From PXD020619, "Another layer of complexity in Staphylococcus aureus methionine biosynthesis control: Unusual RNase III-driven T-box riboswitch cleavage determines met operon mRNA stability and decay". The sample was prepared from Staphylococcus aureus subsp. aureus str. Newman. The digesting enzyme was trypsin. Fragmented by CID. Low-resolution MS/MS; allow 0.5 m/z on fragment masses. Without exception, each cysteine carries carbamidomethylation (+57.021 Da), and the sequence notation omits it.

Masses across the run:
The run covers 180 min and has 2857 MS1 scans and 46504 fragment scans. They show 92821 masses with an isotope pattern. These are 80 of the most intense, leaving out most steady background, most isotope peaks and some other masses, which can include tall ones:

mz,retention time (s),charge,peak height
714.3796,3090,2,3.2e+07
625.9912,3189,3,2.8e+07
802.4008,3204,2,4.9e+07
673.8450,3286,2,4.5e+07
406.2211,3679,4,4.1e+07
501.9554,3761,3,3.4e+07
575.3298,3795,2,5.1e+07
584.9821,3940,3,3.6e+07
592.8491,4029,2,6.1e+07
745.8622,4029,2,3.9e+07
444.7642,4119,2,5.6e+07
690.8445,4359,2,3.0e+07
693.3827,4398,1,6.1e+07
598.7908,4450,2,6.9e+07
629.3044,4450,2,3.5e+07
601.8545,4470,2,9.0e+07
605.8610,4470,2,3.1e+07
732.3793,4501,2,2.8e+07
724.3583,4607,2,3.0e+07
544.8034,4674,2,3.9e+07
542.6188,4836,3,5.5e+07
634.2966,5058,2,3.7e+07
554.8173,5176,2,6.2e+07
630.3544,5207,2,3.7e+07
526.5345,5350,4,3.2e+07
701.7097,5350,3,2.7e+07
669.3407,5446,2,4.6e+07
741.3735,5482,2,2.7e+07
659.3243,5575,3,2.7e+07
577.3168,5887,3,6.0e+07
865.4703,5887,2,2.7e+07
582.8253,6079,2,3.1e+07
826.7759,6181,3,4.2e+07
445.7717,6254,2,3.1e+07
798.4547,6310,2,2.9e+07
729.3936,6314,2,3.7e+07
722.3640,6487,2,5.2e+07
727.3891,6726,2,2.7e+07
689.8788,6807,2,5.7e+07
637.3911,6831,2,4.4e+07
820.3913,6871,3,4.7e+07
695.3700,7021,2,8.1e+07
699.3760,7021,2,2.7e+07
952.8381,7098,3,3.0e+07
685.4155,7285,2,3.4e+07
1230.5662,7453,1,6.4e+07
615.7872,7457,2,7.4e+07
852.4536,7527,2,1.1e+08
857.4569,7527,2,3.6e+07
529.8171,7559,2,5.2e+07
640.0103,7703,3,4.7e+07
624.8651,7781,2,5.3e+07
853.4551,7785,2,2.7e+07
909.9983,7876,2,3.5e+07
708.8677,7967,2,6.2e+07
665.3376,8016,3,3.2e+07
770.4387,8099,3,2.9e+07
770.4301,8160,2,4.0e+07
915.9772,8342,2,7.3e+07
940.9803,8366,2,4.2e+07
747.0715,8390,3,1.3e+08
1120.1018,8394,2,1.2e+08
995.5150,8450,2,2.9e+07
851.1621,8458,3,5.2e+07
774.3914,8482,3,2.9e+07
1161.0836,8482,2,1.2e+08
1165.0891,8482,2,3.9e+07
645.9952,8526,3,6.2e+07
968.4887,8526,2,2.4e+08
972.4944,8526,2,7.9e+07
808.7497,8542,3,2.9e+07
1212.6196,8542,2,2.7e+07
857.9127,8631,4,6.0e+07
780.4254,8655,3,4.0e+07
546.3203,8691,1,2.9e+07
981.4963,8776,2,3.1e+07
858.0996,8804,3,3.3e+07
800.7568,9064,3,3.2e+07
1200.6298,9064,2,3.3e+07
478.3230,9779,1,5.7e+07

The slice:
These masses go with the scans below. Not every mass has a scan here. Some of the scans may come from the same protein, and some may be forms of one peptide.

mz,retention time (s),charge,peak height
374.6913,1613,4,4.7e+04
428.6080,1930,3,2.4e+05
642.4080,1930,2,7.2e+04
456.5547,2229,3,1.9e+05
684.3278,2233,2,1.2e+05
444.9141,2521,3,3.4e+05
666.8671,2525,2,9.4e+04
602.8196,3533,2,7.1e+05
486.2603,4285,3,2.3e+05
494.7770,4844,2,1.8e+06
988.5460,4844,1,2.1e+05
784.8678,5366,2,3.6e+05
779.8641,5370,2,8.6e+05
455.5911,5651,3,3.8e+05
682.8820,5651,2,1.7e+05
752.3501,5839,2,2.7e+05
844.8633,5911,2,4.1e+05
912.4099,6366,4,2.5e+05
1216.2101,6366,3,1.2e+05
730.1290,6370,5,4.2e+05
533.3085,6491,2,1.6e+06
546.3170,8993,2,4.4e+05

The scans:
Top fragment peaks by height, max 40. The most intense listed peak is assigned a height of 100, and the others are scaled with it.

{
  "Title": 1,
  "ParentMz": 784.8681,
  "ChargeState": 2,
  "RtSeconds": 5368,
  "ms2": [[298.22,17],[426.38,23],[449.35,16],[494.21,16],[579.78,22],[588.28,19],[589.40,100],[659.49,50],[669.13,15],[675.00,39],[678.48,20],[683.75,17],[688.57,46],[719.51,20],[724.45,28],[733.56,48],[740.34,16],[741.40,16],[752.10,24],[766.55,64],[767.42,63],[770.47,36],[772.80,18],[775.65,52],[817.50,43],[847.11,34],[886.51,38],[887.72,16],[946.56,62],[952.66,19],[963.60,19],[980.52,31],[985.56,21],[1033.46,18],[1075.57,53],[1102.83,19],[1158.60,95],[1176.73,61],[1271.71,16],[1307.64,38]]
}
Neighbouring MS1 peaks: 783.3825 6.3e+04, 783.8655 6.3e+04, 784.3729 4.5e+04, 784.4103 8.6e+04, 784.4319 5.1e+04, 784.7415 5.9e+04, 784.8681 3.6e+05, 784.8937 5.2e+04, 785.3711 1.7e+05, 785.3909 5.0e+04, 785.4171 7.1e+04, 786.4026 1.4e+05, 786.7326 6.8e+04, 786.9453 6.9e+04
Peptide candidates:
  FNMTEEEVYQLR(+10) (confident)
Source protein: Carbamoyl phosphate synthase large chain (carB, A6QGA4)
Annotation: 298.22: y2 | 426.38: y3 | 589.40: y4 | 688.57: y5 | 817.50: y6 | 946.56: y7 | 1075.57: y8 | 1176.73: y9 | 1307.64: y10 | 494.21: b4 | 980.52: b8 | 1271.71: b10 | 775.65: precursor-H2O²⁺

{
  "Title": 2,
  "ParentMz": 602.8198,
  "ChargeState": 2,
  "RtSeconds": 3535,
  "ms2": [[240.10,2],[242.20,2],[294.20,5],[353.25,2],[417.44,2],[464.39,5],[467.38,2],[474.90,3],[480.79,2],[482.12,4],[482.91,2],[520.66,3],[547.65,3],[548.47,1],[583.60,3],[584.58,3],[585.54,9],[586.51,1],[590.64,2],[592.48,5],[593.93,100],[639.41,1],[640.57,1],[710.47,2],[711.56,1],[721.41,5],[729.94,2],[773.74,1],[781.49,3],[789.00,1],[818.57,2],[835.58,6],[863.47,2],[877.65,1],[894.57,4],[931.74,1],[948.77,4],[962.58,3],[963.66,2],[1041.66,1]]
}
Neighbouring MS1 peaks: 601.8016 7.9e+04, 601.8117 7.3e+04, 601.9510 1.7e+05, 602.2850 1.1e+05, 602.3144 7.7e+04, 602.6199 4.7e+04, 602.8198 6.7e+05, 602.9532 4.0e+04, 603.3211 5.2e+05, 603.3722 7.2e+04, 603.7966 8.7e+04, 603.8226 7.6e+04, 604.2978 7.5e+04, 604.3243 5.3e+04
Peptide candidates:
  QQLNEQGIFK (confident)
Source protein: Peptide methionine sulfoxide reductase MsrA 2 (msrA2, P65445)
Annotation: 294.20: y2 | 464.39: y4 | 592.48: y5 | 721.41: y6 | 835.58: y7 | 948.77: y8 | 474.90: y8²⁺ | 353.25: b3-NH3 | 781.49: b7-NH3 | 894.57: b8-NH3 | 585.54: a5 | 593.93: precursor-H2O²⁺

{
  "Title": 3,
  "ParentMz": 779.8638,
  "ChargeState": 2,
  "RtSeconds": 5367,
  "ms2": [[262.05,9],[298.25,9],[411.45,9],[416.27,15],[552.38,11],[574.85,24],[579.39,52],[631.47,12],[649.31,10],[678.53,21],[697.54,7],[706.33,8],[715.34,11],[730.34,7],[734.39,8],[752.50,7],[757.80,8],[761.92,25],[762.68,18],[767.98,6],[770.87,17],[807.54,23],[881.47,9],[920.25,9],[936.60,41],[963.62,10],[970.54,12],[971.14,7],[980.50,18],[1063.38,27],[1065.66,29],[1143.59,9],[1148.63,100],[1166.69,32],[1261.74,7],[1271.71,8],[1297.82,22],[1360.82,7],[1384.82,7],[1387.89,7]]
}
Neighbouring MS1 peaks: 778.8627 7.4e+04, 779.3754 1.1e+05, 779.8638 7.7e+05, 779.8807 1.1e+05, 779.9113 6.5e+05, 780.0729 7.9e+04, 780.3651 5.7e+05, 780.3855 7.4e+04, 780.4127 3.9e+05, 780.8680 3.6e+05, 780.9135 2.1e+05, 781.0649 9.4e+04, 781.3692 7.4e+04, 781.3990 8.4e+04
Compared with scan 1, the neutral mass is about 10.01 Da lighter. The peaks in common include that scan's b8 and b10. Shifted by that mass: that scan's y3 to 416.27, y4 to 579.39, y5 to 678.53, y6 to 807.54, y7 to 936.60.
Peptide candidates:
  FNMTEEEVYQLR (confident)
Source protein: Carbamoyl phosphate synthase large chain (carB, A6QGA4)
Annotation: 416.27: y3 | 579.39: y4 | 678.53: y5 | 807.54: y6 | 936.60: y7 | 1065.66: y8 | 1166.69: y9 | 1297.82: y10 | 649.31: y10²⁺ | 706.33: y11²⁺ | 752.50: b6 | 881.47: b7 | 980.50: b8 | 1143.59: b9 | 1271.71: b10 | 1384.82: b11 | 1148.63: y9-H2O | 574.85: y9-H2O²⁺ | 697.54: y11-H2O²⁺ | 734.39: b6-H2O | 770.87: precursor-H2O²⁺

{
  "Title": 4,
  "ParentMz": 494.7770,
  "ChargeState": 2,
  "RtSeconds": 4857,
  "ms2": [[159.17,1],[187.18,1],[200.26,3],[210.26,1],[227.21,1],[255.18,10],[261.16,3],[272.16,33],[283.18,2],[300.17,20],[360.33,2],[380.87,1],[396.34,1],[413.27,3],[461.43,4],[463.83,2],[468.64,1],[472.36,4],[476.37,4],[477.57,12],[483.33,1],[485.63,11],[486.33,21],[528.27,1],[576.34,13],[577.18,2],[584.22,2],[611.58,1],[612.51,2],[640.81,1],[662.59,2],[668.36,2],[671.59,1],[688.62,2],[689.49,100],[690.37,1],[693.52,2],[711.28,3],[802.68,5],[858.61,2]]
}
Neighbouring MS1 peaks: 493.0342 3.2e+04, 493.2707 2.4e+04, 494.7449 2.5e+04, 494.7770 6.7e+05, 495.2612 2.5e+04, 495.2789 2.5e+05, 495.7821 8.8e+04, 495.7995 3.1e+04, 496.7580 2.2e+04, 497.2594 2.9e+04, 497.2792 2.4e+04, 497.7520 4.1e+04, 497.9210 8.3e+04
Peptide candidates:
  WIIDTVNK (confident)
Source protein: Delta-hemolysin (hld, P0C1V1)
Annotation: 261.16: y2 | 461.43: y4 | 576.34: y5 | 689.49: y6 | 802.68: y7 | 300.17: b2 | 413.27: b3 | 283.18: b2-NH3 | 272.16: a2 | 485.63: precursor-H2O²⁺ | 577.18: y5 13C | 690.37: y6 13C

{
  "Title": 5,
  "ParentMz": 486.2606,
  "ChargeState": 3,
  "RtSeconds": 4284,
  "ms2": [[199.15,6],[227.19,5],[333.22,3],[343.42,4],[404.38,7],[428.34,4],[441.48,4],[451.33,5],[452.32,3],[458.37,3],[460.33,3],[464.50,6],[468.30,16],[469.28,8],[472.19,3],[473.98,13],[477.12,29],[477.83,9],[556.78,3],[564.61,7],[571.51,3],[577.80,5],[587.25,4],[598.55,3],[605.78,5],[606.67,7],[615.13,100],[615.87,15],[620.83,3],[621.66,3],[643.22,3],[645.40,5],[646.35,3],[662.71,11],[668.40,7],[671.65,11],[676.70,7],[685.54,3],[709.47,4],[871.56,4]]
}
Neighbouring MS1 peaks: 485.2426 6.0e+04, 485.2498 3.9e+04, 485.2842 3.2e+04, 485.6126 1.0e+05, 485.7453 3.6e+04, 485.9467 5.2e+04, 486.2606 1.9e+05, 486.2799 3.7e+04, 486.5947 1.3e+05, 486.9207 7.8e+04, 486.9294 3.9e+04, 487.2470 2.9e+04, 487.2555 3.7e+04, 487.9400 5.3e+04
Peptide candidates:
  RAQEIDAALWGAR (likely)
Source protein: NH(3)-dependent NAD(+) synthetase (nadE, A0A380EL27), if the peptide is right
Annotation: 615.13: y11²⁺ | 428.34: b8²⁺ | 577.80: b10²⁺ | 472.19: y4-NH3 | 477.83: y9-H2O²⁺ | 468.30: b4-NH3

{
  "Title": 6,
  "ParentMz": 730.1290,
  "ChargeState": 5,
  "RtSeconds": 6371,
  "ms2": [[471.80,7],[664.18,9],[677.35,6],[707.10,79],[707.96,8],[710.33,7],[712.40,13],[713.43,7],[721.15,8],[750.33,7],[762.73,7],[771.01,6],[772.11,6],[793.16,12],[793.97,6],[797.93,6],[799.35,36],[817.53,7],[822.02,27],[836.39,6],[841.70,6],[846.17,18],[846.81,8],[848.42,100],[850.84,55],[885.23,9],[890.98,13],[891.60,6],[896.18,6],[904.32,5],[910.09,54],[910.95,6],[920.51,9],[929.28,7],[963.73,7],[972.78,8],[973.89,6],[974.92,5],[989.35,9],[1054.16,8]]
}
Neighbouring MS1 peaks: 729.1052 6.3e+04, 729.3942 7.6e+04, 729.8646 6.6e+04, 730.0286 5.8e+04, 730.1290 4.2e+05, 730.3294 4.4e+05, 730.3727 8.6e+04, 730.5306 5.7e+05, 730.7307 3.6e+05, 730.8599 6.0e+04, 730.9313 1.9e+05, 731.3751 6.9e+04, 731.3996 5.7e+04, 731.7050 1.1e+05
Peptide candidates:
  TFDPTDDQGQFFDRGESYQPVIFYHDEHQK (probable)
Source protein: Peptide methionine sulfoxide reductase MsrA 2 (msrA2, P65445)
Annotation: 707.10: y11²⁺ | 989.35: y16²⁺ | 799.35: y19³⁺ | 848.42: y20³⁺ | 890.98: y21³⁺ | 910.09: y22³⁺ | 677.35: b6 | 1054.16: b18²⁺ | 793.16: y6 or y19-H2O³⁺

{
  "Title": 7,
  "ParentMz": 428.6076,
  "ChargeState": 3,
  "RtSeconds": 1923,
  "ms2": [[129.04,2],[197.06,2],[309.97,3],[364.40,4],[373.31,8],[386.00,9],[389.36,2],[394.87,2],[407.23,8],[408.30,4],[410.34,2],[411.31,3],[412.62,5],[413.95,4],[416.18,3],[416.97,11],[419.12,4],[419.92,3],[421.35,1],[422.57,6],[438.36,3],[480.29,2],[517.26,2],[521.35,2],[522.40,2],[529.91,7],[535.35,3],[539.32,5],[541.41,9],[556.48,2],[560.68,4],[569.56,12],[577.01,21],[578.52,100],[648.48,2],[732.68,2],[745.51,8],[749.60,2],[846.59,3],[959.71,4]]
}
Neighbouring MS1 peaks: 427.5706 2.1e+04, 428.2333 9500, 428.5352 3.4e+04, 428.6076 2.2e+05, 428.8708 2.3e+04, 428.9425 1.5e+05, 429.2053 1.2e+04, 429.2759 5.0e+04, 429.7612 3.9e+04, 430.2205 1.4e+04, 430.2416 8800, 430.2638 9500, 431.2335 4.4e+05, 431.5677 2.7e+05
Peptide candidates:
  KPVITPIKPYK (confident)
Source protein: Peptide methionine sulfoxide reductase MsrA 2 (msrA2, P65445)
Annotation: 407.23: y3 | 535.35: y4 | 648.48: y5 | 745.51: y6 | 373.31: y6²⁺ | 846.59: y7 | 959.71: y8 | 529.91: y9²⁺ | 578.52: y10²⁺ | 386.00: y10³⁺ | 438.36: b4 | 539.32: b5 | 749.60: b7 | 129.04: y1-H2O | 522.40: b5-NH3 | 410.34: a4 | 569.56: b10²⁺ or y10-H2O²⁺

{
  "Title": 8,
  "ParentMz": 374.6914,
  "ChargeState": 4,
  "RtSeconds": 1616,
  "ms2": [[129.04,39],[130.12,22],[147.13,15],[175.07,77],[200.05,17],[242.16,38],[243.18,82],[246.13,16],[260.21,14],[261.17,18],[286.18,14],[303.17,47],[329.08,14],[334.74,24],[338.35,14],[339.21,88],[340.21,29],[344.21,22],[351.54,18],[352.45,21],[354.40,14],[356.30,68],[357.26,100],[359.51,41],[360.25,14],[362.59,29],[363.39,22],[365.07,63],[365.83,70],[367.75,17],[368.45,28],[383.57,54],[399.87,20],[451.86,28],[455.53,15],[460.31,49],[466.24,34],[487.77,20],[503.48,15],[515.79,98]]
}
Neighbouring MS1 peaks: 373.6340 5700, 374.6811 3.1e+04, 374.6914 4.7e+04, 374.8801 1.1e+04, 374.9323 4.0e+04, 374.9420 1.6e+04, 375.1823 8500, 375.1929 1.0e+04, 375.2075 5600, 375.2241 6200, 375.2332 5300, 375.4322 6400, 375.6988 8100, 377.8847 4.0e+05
Peptide candidates:
  KNPVHYYQYQR (confident)
Source protein: Peptide methionine sulfoxide reductase MsrA 2 (msrA2, P65445)
Annotation: 175.07: y1 | 303.17: y2 | 466.24: y3 | 243.18: b2 | 451.86: b7²⁺ | 515.79: b8²⁺ | 286.18: y2-NH3

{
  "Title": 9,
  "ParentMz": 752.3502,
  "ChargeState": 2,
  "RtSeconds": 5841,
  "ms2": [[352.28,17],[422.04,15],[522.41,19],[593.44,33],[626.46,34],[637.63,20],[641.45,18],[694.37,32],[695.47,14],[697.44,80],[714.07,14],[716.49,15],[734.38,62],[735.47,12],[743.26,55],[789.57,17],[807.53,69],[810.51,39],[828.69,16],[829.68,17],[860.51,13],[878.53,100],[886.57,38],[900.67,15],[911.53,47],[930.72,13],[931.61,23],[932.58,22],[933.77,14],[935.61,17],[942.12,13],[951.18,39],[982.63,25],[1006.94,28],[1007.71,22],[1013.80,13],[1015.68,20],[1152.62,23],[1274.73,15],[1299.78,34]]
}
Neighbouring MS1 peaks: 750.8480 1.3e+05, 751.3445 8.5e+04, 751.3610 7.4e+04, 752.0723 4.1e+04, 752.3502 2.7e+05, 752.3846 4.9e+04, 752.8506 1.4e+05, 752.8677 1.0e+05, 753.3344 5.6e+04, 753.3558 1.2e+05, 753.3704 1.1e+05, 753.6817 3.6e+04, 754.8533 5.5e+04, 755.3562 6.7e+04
Peptide candidates:
  TKEYATLAGGCFW (confident)
Source protein: Peptide methionine sulfoxide reductase MsrA 2 (msrA2, P65445)
Annotation: 352.28: y2 | 626.46: y5 | 697.44: y6 | 810.51: y7 | 911.53: y8 | 982.63: y9 | 1274.73: y11 | 522.41: b4 | 593.44: b5 | 694.37: b6 | 807.53: b7 | 878.53: b8 | 935.61: b9 | 1152.62: b11 | 1299.78: b12 | 789.57: b7-H2O | 860.51: b8-H2O | 743.26: precursor-H2O²⁺ | 695.47: b6 13C

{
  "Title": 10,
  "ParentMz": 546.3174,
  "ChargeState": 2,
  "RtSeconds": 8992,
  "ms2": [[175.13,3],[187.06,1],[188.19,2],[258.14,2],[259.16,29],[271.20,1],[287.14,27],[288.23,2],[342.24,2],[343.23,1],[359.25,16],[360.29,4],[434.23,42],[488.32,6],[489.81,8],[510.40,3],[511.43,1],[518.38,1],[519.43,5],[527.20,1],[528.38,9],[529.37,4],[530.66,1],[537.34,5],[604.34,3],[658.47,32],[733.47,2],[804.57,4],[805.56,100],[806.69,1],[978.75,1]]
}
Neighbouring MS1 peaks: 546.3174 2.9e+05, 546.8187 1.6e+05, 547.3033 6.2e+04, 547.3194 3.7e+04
Peptide candidates: unassigned

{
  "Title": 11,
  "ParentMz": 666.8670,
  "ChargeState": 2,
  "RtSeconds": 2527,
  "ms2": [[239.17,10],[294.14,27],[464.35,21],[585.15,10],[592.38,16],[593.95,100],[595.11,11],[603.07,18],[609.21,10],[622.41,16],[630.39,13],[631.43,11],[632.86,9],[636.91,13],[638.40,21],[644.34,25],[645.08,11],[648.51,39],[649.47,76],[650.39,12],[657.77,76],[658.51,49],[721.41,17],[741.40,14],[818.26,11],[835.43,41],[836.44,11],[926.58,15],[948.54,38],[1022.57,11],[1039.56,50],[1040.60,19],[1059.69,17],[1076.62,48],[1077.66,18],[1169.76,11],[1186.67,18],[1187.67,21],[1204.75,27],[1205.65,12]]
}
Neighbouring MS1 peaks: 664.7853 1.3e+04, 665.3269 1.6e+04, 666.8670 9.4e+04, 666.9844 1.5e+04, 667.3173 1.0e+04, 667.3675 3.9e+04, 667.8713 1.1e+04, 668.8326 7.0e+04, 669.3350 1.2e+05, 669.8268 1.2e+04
Compared with scan 2, the neutral mass is about 128.09 Da heavier. The peaks in common include scan 2's y2, y4, y5, y6, y7 and y8.
Peptide candidates:
  KQQLNEQGIFK (confident)
Source protein: Peptide methionine sulfoxide reductase MsrA 2 (msrA2, P65445)
Annotation: 294.14: y2 | 464.35: y4 | 592.38: y5 | 721.41: y6 | 835.43: y7 | 948.54: y8 | 1076.62: y9 | 1204.75: y10 | 603.07: y10²⁺ | 741.40: b6 | 926.58: b8 | 1039.56: b9 | 1186.67: b10 | 1187.67: y10-NH3 | 239.17: b2-H2O | 1022.57: b9-NH3 | 593.95: b10²⁺ or y10-H2O²⁺ | 657.77: precursor-H2O²⁺ | 836.44: y7 13C | 1040.60: b9 13C | 1077.66: y9 13C | 1205.65: y10 13C

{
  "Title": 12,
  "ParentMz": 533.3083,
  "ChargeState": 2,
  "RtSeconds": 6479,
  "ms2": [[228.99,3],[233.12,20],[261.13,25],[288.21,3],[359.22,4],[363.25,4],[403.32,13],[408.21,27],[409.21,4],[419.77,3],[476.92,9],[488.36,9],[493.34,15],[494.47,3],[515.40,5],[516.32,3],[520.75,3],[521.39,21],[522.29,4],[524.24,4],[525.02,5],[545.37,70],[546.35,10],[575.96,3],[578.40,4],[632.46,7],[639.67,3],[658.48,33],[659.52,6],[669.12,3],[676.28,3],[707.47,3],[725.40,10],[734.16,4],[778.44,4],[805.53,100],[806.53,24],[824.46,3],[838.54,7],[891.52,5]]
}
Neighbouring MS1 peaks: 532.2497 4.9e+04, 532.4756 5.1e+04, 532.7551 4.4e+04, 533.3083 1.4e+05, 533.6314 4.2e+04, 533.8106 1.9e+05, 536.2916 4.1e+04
Peptide candidates:
  LFFIGEAIR (confident)
Source protein: Carbamoyl phosphate synthase large chain (carB, A6QGA4)
Annotation: 288.21: y2 | 359.22: y3 | 488.36: y4 | 545.37: y5 | 658.48: y6 | 805.53: y7 | 403.32: y7²⁺ | 476.92: y8²⁺ | 261.13: b2 | 408.21: b3 | 521.39: b4 | 578.40: b5 | 707.47: b6 | 778.44: b7 | 891.52: b8 | 233.12: a2 | 493.34: a4 | 409.21: b3 13C | 522.29: b4 13C | 546.35: y5 13C | 659.52: y6 13C | 806.53: y7 13C

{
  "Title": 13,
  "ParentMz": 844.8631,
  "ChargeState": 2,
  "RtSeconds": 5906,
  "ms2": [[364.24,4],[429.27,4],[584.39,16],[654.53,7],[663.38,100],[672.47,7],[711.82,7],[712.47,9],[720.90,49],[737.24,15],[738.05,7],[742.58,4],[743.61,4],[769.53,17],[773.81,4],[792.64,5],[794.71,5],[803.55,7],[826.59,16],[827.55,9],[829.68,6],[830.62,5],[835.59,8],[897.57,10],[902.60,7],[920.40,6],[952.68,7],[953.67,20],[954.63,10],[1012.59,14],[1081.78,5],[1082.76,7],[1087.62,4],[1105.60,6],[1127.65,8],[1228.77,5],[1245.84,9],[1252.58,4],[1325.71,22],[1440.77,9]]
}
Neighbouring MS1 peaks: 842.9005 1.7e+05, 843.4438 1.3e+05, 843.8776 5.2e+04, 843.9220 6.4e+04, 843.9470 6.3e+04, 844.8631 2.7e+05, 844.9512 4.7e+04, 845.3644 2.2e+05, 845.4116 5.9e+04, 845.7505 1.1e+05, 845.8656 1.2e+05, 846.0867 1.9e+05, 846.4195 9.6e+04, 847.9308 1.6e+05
Peptide candidates:
  TFDPTDDQGQFFDR (confident)
Source protein: Peptide methionine sulfoxide reductase MsrA 2 (msrA2, P65445)
Annotation: 584.39: y4 | 712.47: y5 | 769.53: y6 | 897.57: y7 | 1012.59: y8 | 1127.65: y9 | 1228.77: y10 | 1325.71: y11 | 663.38: y11²⁺ | 1440.77: y12 | 720.90: y12²⁺ | 794.71: y13²⁺ | 364.24: b3 | 920.40: b8 | 1105.60: b10 | 1252.58: b11 | 654.53: y11-H2O²⁺ | 902.60: b8-H2O | 1087.62: b10-H2O

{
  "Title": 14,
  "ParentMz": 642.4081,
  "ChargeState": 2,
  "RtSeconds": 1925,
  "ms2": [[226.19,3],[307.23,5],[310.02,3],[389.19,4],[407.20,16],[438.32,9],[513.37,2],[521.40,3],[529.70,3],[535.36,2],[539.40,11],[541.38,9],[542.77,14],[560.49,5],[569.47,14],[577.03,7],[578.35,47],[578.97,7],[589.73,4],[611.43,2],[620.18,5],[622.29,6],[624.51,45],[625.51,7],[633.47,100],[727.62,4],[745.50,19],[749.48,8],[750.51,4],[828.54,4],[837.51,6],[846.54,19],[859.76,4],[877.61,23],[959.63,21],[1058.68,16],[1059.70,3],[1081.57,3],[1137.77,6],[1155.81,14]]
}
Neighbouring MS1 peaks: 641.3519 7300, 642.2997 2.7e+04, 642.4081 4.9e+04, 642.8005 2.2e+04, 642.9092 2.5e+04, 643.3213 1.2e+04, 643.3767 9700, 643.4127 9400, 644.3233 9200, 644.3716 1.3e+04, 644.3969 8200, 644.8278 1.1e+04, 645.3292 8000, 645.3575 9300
Same neutral mass as scan 7, in a different charge state and at about the same time. Shared peaks include scan 7's b5, b7, y3, y4, y6, y7, y8 and y10²⁺.
Peptide candidates:
  KPVITPIKPYK (confident)
Source protein: Peptide methionine sulfoxide reductase MsrA 2 (msrA2, P65445)
Annotation: 407.20: y3 | 535.36: y4 | 745.50: y6 | 846.54: y7 | 959.63: y8 | 1058.68: y9 | 1155.81: y10 | 578.35: y10²⁺ | 226.19: b2 | 438.32: b4 | 539.40: b5 | 749.48: b7 | 877.61: b8 | 389.19: y3-H2O | 828.54: y7-H2O | 307.23: b3-H2O | 521.40: b5-H2O | 569.47: b10²⁺ or y10-H2O²⁺ | 633.47: precursor-H2O²⁺ | 750.51: b7 13C | 1059.70: y9 13C

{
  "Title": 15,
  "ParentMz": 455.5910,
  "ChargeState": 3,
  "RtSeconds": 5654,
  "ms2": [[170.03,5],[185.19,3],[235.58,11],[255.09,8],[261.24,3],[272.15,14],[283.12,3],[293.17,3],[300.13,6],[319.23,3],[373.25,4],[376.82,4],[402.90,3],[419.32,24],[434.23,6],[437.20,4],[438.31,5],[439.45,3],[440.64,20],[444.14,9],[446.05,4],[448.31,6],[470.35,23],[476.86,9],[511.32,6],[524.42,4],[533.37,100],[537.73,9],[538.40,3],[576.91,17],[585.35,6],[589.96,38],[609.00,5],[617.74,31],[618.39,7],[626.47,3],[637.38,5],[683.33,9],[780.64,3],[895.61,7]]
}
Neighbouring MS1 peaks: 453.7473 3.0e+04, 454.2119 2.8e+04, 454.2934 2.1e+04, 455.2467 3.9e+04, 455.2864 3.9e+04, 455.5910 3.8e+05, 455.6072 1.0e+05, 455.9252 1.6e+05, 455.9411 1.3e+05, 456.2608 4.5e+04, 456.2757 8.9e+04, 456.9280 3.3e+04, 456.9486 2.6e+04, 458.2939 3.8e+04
Peptide candidates:
  WIIDTVNKFTK (confident)
Source protein: Delta-hemolysin (hld, P0C1V1)
Annotation: 637.38: y5 | 319.23: y5²⁺ | 419.32: y7²⁺ | 533.37: y9²⁺ | 589.96: y10²⁺ | 300.13: b2 | 272.15: a2 | 476.86: y8²⁺ or b8-H2O²⁺

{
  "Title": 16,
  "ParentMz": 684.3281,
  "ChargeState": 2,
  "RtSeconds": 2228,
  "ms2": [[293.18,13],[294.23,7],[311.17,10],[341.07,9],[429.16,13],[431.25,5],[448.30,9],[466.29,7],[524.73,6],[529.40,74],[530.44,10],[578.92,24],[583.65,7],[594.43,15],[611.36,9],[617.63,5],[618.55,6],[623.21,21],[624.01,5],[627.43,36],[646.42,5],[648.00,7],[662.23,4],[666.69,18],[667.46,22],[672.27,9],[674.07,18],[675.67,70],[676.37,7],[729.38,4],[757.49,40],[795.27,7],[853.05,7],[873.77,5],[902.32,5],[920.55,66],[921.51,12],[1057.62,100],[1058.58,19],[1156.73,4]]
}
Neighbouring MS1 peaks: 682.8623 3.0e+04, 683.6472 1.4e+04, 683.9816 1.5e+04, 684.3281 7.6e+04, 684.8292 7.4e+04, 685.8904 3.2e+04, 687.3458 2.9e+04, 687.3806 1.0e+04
Peptide candidates:
  NPVHYYQYQR (confident)
Source protein: Peptide methionine sulfoxide reductase MsrA 2 (msrA2, P65445)
Annotation: 466.29: y3 | 594.43: y4 | 757.49: y5 | 920.55: y6 | 1057.62: y7 | 529.40: y7²⁺ | 1156.73: y8 | 578.92: y8²⁺ | 627.43: y9²⁺ | 311.17: b3 | 448.30: b4 | 611.36: b5 | 293.18: b3-H2O | 431.25: b4-NH3 | 675.67: precursor-H2O²⁺ | 921.51: y6 13C | 1058.58: y7 13C

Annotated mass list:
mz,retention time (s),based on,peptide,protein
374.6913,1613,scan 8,KNPVHYYQYQR,msrA2
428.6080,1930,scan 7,KPVITPIKPYK,msrA2
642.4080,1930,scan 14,KPVITPIKPYK,msrA2
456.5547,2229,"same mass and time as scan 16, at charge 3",NPVHYYQYQR,msrA2
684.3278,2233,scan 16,NPVHYYQYQR,msrA2
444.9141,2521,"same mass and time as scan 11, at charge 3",KQQLNEQGIFK,msrA2
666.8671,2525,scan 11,KQQLNEQGIFK,msrA2
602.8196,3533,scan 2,QQLNEQGIFK,msrA2
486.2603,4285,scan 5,RAQEIDAALWGAR (uncertain),"nadE, if the peptide is right"
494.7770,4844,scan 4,WIIDTVNK,hld
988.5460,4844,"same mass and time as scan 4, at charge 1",WIIDTVNK,hld
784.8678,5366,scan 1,FNMTEEEVYQLR(+10),carB
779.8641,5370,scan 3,FNMTEEEVYQLR,carB
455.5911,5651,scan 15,WIIDTVNKFTK,hld
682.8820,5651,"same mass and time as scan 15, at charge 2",WIIDTVNKFTK,hld
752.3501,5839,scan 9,TKEYATLAGGCFW,msrA2
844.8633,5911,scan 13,TFDPTDDQGQFFDR,msrA2
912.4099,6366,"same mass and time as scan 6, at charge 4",TFDPTDDQGQFFDRGESYQPVIFYHDEHQK,msrA2
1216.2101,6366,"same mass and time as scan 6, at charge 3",TFDPTDDQGQFFDRGESYQPVIFYHDEHQK,msrA2
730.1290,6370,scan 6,TFDPTDDQGQFFDRGESYQPVIFYHDEHQK,msrA2
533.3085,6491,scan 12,LFFIGEAIR,carB
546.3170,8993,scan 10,no label,-

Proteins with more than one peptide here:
- Scans 1, 3 and 12: 2 peptides of Carbamoyl phosphate synthase large chain (carB, A6QGA4). These scans cover residues 432-440 and 499-510 of its 1057 residues.
- Scans 2, 6, 7, 8, 9, 11, 13, 14 and 16: 8 peptides of Peptide methionine sulfoxide reductase MsrA 2 (msrA2, P65445). These scans cover residues 2-14, 78-107, 114-135 and 150-160 of its 177 residues.
- Scans 4 and 15: 2 peptides of Delta-hemolysin (hld, P0C1V1). These scans cover residues 15-25 of its 26 residues.